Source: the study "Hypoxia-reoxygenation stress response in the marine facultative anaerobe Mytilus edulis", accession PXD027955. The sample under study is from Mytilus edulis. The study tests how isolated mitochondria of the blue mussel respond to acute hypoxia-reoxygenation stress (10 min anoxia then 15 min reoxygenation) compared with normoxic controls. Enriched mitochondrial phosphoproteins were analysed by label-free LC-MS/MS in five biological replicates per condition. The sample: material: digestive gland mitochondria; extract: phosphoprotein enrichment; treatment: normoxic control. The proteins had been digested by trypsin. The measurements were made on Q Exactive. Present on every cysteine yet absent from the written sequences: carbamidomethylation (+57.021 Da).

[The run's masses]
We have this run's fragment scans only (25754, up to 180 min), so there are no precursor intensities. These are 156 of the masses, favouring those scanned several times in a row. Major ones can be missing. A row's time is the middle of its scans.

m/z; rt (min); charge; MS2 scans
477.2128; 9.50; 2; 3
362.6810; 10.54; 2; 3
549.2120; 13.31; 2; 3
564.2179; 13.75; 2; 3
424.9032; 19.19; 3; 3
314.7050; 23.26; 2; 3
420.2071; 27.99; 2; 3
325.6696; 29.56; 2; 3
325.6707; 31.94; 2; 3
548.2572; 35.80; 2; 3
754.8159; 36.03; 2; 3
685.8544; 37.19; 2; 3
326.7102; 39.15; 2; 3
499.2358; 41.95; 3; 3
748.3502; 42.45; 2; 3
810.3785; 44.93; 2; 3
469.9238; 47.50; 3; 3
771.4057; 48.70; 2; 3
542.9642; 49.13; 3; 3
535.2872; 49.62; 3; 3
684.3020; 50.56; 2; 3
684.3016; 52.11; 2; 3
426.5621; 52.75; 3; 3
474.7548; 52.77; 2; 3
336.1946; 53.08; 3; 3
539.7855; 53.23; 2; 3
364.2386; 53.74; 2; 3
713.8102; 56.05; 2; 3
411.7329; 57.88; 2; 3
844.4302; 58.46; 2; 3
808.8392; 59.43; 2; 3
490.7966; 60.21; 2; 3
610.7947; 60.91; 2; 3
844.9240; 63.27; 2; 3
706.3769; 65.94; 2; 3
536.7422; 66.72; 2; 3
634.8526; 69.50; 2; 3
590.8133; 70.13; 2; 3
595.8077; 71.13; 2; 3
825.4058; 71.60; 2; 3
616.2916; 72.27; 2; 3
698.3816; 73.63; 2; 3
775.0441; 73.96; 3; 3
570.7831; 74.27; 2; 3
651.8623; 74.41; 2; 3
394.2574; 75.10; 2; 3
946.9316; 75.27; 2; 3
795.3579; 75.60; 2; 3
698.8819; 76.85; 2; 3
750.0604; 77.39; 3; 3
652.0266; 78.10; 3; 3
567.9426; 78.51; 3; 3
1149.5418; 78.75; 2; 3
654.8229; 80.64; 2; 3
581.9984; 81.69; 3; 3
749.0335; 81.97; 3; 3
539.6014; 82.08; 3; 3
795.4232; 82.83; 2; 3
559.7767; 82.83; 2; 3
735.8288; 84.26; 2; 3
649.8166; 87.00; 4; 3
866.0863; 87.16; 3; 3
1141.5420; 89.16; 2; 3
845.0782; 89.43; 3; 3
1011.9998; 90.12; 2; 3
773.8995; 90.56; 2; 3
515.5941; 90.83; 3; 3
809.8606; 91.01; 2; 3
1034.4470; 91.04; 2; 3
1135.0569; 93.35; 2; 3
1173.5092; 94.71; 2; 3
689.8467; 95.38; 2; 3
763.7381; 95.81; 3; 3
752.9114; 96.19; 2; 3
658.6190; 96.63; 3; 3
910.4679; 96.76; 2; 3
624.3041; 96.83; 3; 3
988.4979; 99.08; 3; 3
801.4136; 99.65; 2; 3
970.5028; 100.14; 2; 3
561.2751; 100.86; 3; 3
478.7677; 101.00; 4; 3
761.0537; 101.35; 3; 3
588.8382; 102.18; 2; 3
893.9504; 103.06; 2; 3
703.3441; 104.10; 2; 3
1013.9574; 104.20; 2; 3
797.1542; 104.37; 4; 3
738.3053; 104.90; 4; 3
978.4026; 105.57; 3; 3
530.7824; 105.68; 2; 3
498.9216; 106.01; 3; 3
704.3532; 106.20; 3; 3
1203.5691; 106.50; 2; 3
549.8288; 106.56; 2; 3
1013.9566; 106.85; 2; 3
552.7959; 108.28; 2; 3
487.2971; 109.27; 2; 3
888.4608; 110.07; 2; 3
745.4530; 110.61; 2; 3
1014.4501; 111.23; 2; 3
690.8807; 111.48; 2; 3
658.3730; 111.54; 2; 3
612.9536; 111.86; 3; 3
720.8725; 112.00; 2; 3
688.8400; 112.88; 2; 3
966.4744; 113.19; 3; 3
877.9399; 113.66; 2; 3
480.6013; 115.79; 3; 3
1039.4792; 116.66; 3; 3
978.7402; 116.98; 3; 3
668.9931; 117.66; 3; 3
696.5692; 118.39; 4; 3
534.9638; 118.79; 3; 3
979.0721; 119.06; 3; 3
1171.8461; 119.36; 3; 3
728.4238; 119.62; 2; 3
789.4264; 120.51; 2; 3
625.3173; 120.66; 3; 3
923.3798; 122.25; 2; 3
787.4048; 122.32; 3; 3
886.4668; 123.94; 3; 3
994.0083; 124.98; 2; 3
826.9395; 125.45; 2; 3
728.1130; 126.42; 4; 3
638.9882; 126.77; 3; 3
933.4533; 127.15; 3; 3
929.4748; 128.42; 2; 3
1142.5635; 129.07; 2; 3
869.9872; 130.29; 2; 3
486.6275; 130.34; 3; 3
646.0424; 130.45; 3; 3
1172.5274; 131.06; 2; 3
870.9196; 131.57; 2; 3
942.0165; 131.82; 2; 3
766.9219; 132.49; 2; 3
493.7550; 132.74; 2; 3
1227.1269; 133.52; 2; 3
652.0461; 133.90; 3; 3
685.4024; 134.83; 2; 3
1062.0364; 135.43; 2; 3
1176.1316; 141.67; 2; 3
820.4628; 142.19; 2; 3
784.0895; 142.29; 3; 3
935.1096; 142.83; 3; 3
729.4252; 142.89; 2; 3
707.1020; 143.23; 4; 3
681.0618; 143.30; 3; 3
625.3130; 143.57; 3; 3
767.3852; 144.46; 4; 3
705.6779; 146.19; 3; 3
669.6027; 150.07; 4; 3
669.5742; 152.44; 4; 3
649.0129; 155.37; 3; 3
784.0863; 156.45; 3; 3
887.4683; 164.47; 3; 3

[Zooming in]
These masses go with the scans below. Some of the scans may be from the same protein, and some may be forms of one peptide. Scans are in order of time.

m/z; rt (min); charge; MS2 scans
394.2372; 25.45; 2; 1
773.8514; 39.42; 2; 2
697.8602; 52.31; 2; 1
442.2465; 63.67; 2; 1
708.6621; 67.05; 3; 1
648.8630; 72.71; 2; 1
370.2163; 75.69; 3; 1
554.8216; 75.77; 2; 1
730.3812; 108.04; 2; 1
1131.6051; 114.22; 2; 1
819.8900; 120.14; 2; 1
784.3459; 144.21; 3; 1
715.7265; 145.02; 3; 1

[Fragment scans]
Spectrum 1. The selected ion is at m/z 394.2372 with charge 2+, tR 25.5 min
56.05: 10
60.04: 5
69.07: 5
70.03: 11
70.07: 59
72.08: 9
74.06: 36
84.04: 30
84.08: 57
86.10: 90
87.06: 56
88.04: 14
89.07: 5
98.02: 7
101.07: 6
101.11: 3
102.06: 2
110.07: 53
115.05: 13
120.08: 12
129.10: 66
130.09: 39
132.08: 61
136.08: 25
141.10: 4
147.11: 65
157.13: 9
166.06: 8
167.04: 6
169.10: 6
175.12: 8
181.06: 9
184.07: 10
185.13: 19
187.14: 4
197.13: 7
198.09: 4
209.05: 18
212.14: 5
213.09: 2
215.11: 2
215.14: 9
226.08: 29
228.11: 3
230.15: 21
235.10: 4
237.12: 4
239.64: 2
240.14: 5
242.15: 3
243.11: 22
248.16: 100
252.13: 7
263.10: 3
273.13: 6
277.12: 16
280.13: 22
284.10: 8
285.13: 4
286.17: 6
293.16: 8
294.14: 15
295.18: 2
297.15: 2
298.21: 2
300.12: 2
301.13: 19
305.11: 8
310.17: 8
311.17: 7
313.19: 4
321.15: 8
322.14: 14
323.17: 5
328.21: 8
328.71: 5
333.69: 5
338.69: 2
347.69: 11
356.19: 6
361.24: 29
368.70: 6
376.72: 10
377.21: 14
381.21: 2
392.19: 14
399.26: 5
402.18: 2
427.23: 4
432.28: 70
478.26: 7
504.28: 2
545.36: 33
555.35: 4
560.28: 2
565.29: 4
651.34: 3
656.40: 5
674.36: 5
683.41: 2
Assignments: 147.11 y1 +K, 248.16 y2 +T, 361.24 y3 +I, 432.28 y4 +A, 545.36 y5 +L, 243.11 b2 +NQ, 356.19 b3 +L, 427.23 b4 +A, 129.10 y1-H2O, 130.09 y1-NH3, 230.15 y2-H2O, 656.40 y6-NH3, 328.21 y6-H2O++, 226.08 b2-NH3, 87.06 a1, 215.11 a2, 286.17 int. AIT, 298.21 int. LAI, 313.19 int. QLA, 399.26 int. LAIT, 74.06 immonium T, 84.04 immonium Q-NH3, 84.08 immonium K-NH3, 86.10 immonium L/I, 101.07 immonium Q, 101.11 immonium K
Best candidate: NQLAITK
Confidence: 99%
Apparently also in the isolation window: TYHPDSPAYK (3+), giving 310.17 y2, 381.21 y3, 402.18 b3, 478.26 y4, 565.29 y5

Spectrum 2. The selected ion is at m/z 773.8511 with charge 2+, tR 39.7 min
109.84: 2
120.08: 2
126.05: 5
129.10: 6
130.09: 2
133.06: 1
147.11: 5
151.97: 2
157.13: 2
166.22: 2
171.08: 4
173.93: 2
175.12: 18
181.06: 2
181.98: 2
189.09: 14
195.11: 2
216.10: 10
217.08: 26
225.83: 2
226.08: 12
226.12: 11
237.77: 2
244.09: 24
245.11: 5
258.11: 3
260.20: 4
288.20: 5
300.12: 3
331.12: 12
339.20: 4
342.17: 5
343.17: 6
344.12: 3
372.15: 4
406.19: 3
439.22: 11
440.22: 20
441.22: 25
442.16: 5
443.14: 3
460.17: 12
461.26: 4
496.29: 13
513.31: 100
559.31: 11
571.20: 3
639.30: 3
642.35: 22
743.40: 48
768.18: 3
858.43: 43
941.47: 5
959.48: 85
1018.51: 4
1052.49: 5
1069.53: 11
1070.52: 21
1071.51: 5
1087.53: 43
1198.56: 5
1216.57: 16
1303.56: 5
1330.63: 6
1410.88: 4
Assignments: 175.12 y1 +R, 288.20 y2 +L, 513.31 y4 +PQ, 642.35 y5 +E, 743.40 y6 +T, 858.43 y7 +D, 959.48 y8 +T, 1087.53 y9 +Q, 1216.57 y10 +E, 217.08 b2 +SE, 331.12 b3 +N, 460.17 b4 +E, 496.29 y4-NH3, 941.47 y8-H2O, 1069.53 y9-H2O, 1198.56 y10-H2O, 442.16 b4-H2O, 443.14 b4-NH3, 571.20 b5-NH3, 189.09 a2, 216.10 int. EN-CO, 226.08 int. EN-H2O, 226.12 int. PQ, 244.09 int. EN, 258.11 int. EQ, 339.20 int. PQL
Best candidate: SENEQTDTEPQLR
Confidence: 99%

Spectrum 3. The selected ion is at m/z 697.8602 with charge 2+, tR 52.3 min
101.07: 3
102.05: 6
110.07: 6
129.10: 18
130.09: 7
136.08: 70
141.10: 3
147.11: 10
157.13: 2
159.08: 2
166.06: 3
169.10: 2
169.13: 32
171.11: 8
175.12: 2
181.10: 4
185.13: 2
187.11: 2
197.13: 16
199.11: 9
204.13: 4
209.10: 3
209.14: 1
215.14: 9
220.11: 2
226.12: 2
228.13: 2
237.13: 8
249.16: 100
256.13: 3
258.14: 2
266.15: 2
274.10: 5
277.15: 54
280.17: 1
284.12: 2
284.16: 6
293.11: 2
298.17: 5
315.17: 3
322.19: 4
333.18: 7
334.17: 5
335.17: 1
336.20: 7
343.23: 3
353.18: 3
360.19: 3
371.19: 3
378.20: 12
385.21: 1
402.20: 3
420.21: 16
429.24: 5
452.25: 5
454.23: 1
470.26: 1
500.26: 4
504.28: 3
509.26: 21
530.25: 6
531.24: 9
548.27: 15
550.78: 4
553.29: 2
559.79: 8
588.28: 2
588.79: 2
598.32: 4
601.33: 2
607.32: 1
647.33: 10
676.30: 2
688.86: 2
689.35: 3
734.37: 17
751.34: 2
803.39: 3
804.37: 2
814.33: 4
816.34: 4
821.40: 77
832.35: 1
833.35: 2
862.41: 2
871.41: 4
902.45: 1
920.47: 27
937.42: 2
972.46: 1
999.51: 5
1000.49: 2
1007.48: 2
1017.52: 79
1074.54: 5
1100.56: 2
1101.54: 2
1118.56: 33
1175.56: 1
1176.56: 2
Assignments: 147.11 y1 +K, 333.18 y3 +GE, 420.21 y4 +S, 548.27 y5 +Q, 647.33 y6 +V, 734.37 y7 +S, 821.40 y8 +S, 920.47 y9 +V, 1017.52 y10 +P, 509.26 y10++, 1118.56 y11 +T, 559.79 y11++, 277.15 b2 +YI, 378.20 b3 +T, 129.10 y1-H2O, 130.09 y1-NH3, 258.14 y2-H2O, 315.17 y3-H2O, 402.20 y4-H2O, 531.24 y5-NH3, 803.39 y8-H2O, 804.37 y8-NH3, 999.51 y10-H2O, 1000.49 y10-NH3, 500.26 y10-H2O++, 1100.56 y11-H2O, 550.78 y11-H2O++, 607.32 y12-H2O++, 360.19 b3-H2O, 249.16 a2, 688.86 p-H2O++, 689.35 p-NH3++, 169.10 int. VS-H2O, 169.13 int. PV-CO, 171.11 int. TP-CO, 181.10 int. TP-H2O, 187.11 int. VS, 197.13 int. PV, 199.11 int. TP, 215.14 int. IT, 228.13 int. VQ, 266.15 int. PVS-H2O, 274.10 int. SGE, 280.17 int. TPV-H2O, 284.16 int. PVS, 298.17 int. TPV, 371.19 int. PVSS, 385.21 int. TPVS, 101.07 immonium Q, 102.05 immonium E, 136.08 immonium Y
Best candidate: YITPVSSVQSGEK
Confidence: 99%

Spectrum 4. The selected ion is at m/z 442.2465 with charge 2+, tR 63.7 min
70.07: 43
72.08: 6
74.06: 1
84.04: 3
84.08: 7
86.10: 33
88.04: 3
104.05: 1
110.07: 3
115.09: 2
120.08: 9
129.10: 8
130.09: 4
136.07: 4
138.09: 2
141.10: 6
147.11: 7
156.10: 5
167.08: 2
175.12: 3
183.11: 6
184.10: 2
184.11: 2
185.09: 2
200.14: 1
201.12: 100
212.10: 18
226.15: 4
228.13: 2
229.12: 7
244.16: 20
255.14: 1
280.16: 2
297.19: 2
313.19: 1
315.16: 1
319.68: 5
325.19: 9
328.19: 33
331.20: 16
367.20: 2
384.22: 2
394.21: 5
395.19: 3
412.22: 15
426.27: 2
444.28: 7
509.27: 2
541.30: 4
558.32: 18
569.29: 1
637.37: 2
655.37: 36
Assignments: 147.11 y1 +K, 244.16 y2 +P, 331.20 y3 +S, 444.28 y4 +I, 558.32 y5 +N, 655.37 y6 +P, 328.19 y6++, 229.12 b2 +DL, 129.10 y1-H2O, 130.09 y1-NH3, 226.15 y2-H2O, 313.19 y3-H2O, 426.27 y4-H2O, 541.30 y5-NH3, 637.37 y6-H2O, 319.68 y6-NH3++, 88.04 a1, 201.12 a2, 167.08 int. SP-H2O, 184.11 int. PN-CO, 185.09 int. SP, 200.14 int. NI-CO, 212.10 int. PN, 228.13 int. NI, 315.16 int. NIS, 325.19 int. LPN, 412.22 int. PNIS, 509.27 int. PNISP, 70.07 immonium P, 84.08 immonium K-NH3, 86.10 immonium L/I
Best candidate: DLPNISPK
Confidence: 99%

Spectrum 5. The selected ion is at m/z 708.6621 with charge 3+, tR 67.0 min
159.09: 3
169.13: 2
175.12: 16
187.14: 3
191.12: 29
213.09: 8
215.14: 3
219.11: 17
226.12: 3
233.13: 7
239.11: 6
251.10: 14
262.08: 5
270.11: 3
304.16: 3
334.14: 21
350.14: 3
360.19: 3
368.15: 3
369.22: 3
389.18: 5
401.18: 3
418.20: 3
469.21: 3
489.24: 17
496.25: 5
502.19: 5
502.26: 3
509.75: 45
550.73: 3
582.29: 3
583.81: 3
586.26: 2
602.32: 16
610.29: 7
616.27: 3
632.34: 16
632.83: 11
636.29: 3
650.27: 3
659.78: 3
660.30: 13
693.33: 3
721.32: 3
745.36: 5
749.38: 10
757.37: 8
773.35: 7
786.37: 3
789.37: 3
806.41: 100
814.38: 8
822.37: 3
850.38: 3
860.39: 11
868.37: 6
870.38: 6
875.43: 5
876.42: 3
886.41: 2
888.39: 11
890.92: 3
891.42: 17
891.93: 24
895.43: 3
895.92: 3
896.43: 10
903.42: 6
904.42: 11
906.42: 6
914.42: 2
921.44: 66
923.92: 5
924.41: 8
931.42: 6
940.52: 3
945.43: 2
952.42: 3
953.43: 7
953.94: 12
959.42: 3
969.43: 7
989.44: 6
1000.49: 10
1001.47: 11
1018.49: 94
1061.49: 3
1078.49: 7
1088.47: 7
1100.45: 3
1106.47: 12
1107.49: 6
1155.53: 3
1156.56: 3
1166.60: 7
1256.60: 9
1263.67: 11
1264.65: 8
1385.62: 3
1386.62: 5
Assignments: none made
Best candidate: unknown

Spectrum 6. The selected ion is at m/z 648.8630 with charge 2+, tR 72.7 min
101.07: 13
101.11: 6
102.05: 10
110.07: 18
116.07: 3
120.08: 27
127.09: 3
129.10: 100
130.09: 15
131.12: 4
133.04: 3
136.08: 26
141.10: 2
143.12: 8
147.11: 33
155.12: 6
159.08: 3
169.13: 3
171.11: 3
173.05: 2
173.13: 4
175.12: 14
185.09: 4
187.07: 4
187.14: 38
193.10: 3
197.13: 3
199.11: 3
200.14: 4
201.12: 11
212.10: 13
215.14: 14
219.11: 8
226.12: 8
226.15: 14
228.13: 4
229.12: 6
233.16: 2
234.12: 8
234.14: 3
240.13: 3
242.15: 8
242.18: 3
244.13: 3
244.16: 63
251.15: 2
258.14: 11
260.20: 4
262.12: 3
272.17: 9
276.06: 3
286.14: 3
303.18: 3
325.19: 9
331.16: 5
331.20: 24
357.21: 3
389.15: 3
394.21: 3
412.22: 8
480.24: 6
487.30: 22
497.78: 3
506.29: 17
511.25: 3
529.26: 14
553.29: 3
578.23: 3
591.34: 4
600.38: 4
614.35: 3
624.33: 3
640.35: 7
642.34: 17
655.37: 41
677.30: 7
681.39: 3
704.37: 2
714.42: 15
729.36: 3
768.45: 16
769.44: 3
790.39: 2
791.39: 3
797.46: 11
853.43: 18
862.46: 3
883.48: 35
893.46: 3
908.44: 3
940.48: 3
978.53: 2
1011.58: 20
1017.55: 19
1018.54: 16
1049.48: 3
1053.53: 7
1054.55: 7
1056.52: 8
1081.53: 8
Compared with scan 4, the neutral mass is about 413.23 Da heavier. Recurring here: that scan's y1, y2, y3 and y6. Shifted by that mass: that scan's b2 to 642.34 (b6 here).
Assignments: 147.11 y1 +K, 244.16 y2 +P, 331.20 y3 +S, 655.37 y6 +PNI, 768.45 y7 +L, 883.48 y8 +D, 1011.58 y9 +K, 506.29 y9++, 591.34 y11++ +GI, 173.05 b2 +DG, 286.14 b3 +I, 529.26 b5 +KD, 642.34 b6 +L, 853.43 b8 +PN, 129.10 y1-H2O, 130.09 y1-NH3, 226.15 y2-H2O, 497.78 y9-NH3++, 511.25 b5-H2O, 624.33 b6-H2O, 258.14 a3, 614.35 a6, 640.35 p-NH3++, 325.19 int. LPN, 357.21 int. IKD, 412.22 int. PNIS, 101.11 immonium K
Best candidate: DGIKDLPNISPK
Confidence: 99%

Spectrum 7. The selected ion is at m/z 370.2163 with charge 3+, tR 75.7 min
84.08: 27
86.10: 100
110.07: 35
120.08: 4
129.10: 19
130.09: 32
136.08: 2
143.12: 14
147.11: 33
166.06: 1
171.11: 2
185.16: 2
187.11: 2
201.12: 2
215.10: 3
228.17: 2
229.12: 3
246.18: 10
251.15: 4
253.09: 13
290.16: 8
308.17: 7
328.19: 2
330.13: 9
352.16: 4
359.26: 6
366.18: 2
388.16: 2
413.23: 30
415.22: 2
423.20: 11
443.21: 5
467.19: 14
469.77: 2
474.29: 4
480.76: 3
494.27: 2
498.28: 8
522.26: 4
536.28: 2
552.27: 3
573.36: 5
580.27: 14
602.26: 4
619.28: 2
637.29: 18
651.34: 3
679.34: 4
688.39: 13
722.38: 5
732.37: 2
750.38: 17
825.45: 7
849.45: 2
Assignments: 147.11 y1 +K, 246.18 y2 +V, 359.26 y3 +L, 474.29 y4 +D, 573.36 y5 +V, 688.39 y6 +D, 825.45 y7 +H, 413.23 y7++, 469.77 y8++ +L, 498.28 y9++ +G, 171.11 b2 +LG, 536.28 b5 +LHD, 750.38 b7 +VD, 129.10 y1-H2O, 130.09 y1-NH3, 228.17 y2-H2O, 732.37 b7-H2O, 143.12 a2, 722.38 a7, 187.11 int. DV-CO, 201.12 int. DL-CO, 215.10 int. DV, 229.12 int. DL, 251.15 int. LH, 253.09 int. HD, 308.17 int. GLH, 328.19 int. VDL, 330.13 int. DVD, 352.16 int. HDV, 366.18 int. LHD, 423.20 int. GLHD, 443.21 int. DVDL, 467.19 int. HDVD, 84.08 immonium K-NH3, 86.10 immonium L/I, 110.07 immonium H
Best candidate: LGLHDVDLVK
Confidence: 99%

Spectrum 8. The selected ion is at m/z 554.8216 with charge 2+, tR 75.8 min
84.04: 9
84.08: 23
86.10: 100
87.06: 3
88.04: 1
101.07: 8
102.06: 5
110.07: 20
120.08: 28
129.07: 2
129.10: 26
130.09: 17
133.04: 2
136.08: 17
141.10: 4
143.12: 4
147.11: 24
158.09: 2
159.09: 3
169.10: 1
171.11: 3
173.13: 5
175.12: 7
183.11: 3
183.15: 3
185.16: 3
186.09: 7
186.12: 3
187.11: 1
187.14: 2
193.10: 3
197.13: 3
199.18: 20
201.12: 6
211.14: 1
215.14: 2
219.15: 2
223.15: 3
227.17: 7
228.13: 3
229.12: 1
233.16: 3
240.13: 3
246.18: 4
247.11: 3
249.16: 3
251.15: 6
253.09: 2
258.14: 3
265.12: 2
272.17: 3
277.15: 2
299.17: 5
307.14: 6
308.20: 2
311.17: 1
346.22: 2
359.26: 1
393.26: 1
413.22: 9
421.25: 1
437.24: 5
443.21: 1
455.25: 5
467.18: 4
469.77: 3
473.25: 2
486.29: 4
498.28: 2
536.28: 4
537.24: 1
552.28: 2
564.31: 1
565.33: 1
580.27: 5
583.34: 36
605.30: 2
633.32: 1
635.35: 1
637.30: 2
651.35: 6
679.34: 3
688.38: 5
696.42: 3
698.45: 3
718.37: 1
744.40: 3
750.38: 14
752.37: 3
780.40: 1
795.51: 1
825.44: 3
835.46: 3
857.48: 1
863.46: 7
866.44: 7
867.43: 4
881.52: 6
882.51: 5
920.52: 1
Same neutral mass as scan 7, in a different charge state and at about the same time. Shared peaks include scan 7's y1, y2, y3, y6, y7, y7++, y8++ and y9++.
Assignments: 147.11 y1 +K, 246.18 y2 +V, 359.26 y3 +L, 688.38 y6 +DVD, 825.44 y7 +H, 413.22 y7++, 469.77 y8++ +L, 498.28 y9++ +G, 171.11 b2 +LG, 421.25 b4 +LH, 536.28 b5 +D, 635.35 b6 +V, 750.38 b7 +D, 863.46 b8 +L, 129.10 y1-H2O, 130.09 y1-NH3, 920.52 y8-H2O, 143.12 a2, 393.26 a4, 835.46 a8, 443.21 int. DVDL, 467.18 int. HDVD, 84.08 immonium K-NH3, 86.10 immonium L/I, 88.04 immonium D, 110.07 immonium H
Best candidate: LGLHDVDLVK
Confidence: 99%

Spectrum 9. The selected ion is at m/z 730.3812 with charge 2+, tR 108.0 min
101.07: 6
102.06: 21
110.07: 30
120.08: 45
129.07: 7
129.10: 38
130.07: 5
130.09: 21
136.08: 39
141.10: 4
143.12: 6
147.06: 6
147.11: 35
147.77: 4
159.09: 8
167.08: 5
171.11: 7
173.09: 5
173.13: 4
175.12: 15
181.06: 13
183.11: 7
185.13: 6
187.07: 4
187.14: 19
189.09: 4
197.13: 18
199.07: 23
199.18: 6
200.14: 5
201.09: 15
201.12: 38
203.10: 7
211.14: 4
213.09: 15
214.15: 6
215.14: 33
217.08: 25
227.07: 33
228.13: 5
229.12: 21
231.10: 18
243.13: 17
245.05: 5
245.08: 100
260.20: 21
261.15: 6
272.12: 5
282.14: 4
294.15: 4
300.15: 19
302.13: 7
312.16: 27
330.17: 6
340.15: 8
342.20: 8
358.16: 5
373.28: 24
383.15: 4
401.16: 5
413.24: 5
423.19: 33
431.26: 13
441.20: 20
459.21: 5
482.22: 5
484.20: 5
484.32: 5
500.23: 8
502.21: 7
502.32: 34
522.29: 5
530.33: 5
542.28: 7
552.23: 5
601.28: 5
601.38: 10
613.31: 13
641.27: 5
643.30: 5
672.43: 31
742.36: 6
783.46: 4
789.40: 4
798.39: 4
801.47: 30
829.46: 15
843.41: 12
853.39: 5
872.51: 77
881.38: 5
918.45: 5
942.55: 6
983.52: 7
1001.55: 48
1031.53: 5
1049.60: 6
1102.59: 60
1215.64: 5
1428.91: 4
Assignments: 147.11 y1 +K, 260.20 y2 +L, 373.28 y3 +L, 502.32 y4 +E, 672.43 y6 +AV, 801.47 y7 +E, 872.51 y8 +A, 1001.55 y9 +E, 1102.59 y10 +T, 245.08 b2 +ED, 358.16 b3 +I, 459.21 b4 +T, 129.10 y1-H2O, 130.09 y1-NH3, 484.32 y4-H2O, 783.46 y7-H2O, 227.07 b2-H2O, 340.15 b3-H2O, 441.20 b4-H2O, 641.27 b6-H2O, 102.06 a1, 217.08 a2, 330.17 a3, 143.12 int. AV-CO, 171.11 int. AV, 173.09 int. EA-CO, 187.14 int. IT-CO, 197.13 int. IT-H2O, 201.09 int. EA, 201.12 int. DI-CO, 203.10 int. TE-CO, 213.09 int. TE-H2O, 215.14 int. IT, 229.12 int. DI, 231.10 int. TE, 243.13 int. EL, 272.12 int. AEA, 282.14 int. EAV-H2O, 300.15 int. EAV, 302.13 int. TEA, 342.20 int. VEL, 401.16 int. EAEA, 413.24 int. AVEL
Best candidate: EDITEAEAVELLK
Confidence: 99%

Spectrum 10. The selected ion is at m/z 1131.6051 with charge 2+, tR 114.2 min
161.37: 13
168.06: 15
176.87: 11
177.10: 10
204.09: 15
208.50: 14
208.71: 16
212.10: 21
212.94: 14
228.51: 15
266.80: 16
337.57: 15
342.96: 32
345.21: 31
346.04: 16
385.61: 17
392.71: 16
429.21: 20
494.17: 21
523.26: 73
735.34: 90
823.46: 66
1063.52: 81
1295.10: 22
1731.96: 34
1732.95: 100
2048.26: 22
Assignments: 345.21 y3 +PTK, 823.46 y8, 1731.96 y16, 429.21 b4, 1732.95 y16 13C
Best candidate: GDKQTPDIEEIIVGPLPNPTK isolated at M+1
Confidence: 60%
Next best: something unlisted (prob. 40%)

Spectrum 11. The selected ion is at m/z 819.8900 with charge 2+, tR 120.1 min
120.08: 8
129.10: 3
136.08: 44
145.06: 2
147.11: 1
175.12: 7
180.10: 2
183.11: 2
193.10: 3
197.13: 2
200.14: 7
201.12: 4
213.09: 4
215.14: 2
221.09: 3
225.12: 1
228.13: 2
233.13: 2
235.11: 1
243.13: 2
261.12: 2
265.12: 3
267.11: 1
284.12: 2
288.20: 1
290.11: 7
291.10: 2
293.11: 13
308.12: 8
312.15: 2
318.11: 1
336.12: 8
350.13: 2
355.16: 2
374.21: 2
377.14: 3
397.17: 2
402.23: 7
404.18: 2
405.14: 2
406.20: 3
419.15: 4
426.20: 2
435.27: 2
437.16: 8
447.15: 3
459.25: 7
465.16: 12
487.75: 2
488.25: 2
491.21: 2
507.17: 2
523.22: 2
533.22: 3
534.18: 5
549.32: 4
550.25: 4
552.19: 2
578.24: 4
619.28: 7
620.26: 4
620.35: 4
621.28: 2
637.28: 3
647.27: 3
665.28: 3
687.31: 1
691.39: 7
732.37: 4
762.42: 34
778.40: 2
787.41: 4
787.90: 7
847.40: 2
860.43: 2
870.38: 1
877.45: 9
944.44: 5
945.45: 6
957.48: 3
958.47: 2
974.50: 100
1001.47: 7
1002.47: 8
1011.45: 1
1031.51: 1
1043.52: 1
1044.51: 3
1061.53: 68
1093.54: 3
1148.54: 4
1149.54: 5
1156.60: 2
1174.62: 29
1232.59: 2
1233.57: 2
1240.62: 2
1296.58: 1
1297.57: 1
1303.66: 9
Assignments: 175.12 y1 +R, 288.20 y2 +I, 435.27 y3 +F, 549.32 y4 +N, 620.35 y5 +A, 691.39 y6 +A, 762.42 y7 +A, 877.45 y8 +D, 974.50 y9 +P, 487.75 y9++, 1061.53 y10 +S, 1174.62 y11 +L, 1303.66 y12 +E, 336.12 b3 +N[Deamidated]GY, 465.16 b4 +E, 578.24 b5 +L, 665.28 b6 +S, 860.43 y8-NH3, 957.48 y9-NH3, 1043.52 y10-H2O, 1044.51 y10-NH3, 1156.60 y11-H2O, 318.11 b3-H2O, 447.15 b4-H2O, 647.27 b6-H2O, 145.06 a2, 308.12 a3, 437.16 a4, 550.25 a5, 637.28 a6, 183.11 int. LS-H2O, 193.10 int. GY-CO, 201.12 int. LS, 213.09 int. PD, 215.14 int. EL-CO, 221.09 int. GY, 225.12 int. EL-H2O, 243.13 int. EL, 265.12 int. YE-CO, 284.12 int. PDA, 293.11 int. YE, 350.13 int. GYE, 355.16 int. PDAA, 406.20 int. YEL, 426.20 int. PDAAA, 120.08 immonium F, 136.08 immonium Y, 488.25 y9++ 13C
Best candidate: N[Deamidated]GYELSPDAAANFIR
Confidence: 98%

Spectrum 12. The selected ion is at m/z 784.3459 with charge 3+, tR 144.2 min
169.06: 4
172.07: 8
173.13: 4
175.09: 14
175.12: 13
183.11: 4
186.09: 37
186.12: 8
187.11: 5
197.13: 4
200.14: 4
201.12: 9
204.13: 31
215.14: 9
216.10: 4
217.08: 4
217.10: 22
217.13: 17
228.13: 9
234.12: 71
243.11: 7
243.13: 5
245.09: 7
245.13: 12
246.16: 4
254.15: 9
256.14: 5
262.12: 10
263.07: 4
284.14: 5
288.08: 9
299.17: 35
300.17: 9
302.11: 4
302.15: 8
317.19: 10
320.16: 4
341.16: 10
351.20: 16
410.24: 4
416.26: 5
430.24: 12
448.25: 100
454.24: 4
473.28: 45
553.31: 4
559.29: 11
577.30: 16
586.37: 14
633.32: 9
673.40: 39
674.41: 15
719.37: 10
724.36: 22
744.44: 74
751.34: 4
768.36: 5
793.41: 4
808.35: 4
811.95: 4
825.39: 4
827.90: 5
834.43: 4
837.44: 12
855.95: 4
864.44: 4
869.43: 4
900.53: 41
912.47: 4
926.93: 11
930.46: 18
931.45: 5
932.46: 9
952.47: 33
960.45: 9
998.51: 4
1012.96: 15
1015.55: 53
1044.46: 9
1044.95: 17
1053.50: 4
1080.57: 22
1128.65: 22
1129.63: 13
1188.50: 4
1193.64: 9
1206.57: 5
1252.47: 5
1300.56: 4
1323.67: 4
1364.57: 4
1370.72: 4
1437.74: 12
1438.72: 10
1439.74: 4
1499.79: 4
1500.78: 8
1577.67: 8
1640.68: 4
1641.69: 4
Assignments: none made
Best candidate: unassigned

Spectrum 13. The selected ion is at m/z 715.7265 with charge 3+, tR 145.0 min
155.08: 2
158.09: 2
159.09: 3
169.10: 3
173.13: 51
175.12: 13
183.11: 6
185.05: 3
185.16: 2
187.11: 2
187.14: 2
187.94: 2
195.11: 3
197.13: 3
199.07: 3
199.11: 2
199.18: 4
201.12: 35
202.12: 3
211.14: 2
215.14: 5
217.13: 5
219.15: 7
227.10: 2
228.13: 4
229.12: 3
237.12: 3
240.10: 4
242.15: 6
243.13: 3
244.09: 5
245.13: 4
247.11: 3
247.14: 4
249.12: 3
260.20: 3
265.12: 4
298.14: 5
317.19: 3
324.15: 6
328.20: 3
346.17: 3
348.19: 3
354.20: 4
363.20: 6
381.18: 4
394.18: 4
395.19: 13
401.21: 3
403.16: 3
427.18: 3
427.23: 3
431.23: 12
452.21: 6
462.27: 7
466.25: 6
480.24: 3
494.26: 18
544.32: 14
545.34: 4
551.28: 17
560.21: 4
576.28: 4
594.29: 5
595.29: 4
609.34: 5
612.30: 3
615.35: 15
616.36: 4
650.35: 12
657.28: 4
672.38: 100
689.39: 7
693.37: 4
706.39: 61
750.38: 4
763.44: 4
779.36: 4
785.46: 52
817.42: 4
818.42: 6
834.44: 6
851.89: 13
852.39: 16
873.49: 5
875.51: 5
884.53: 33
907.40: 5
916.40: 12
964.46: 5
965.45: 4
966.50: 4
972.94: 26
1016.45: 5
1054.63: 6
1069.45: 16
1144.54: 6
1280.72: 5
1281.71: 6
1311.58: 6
Assignments: 175.12 y1 +R, 317.19 y3 +AA, 431.23 y4 +N, 544.32 y5 +L, 615.35 y6 +A, 672.38 y7 +G, 785.46 y8 +L, 884.53 y9 +V, 1054.63 y11 +AV, 1280.72 y13 +PE, 689.39 y14++ +P, 201.12 b2 +TV, 612.30 b5 +YTF, 158.09 y1-NH3, 183.11 b2-H2O, 346.17 b3-H2O, 594.29 b5-H2O, 693.37 b6-H2O, 750.38 b7-H2O, 1144.54 b11-H2O, 173.13 a2, 155.08 int. GP, 195.11 int. PP, 199.11 int. PE-CO, 219.15 int. FV-CO, 227.10 int. PE, 228.13 int. LN, 237.12 int. YT-CO, 242.15 int. LGA, 247.11 int. YT-H2O, 247.14 int. FV, 249.12 int. TF, 265.12 int. YT, 298.14 int. PEA, 324.15 int. PPE, 348.19 int. TFV, 381.18 int. GPPE, 395.19 int. PPEA, 494.26 int. PPEAV, 1281.71 y13 13C
Best candidate: TVYTFVGPPEAVVLGALNAAR
Confidence: 99%

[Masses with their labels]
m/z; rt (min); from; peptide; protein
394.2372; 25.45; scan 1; NQLAITK; Amine oxidase (A0A8S3TAR4)
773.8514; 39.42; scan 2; SENEQTDTEPQLR; Uncharacterized protein (A0A8S3QHA3)
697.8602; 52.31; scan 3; YITPVSSVQSGEK; Amine oxidase (A0A8S3TAR4)
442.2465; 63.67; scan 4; DLPNISPK; Proteasome subunit beta (A0A8S3UC60)
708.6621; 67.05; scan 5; not assigned; -
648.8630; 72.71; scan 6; DGIKDLPNISPK; Proteasome subunit beta (A0A8S3UC60)
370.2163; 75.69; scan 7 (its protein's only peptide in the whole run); LGLHDVDLVK; UspA domain-containing protein (A0A8S3QCG3) (rests on one peptide)
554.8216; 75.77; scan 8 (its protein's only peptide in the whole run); LGLHDVDLVK; UspA domain-containing protein (A0A8S3QCG3) (rests on one peptide)
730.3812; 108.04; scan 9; EDITEAEAVELLK; Proteasome subunit beta (A0A8S3UC60)
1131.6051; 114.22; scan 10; GDKQTPDIEEIIVGPLPNPTK isolated at M+1 (uncertain); Amine oxidase (A0A8S3TAR4), if the peptide is right
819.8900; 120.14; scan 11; N[Deamidated]GYELSPDAAANFIR; Proteasome subunit beta (A0A8S3UC60)
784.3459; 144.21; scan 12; not assigned; -
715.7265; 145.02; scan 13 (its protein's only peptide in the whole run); TVYTFVGPPEAVVLGALNAAR; Formimidoyltransferase-cyclodeaminase (A0A8S3UY74) (rests on one peptide)

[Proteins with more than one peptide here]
- Scans 1 and 3: 2 peptides of Amine oxidase (MEDL_41478, A0A8S3TAR4). These scans cover residues 86-98 and 515-521 of its 663 residues. Scan 10 may belong here too.
- Scans 4, 6, 9 and 11: 4 peptides of Proteasome subunit beta (MEDL_53670, A0A8S3UC60). These scans cover residues 71-85, 149-161 and 186-197 of its 201 residues.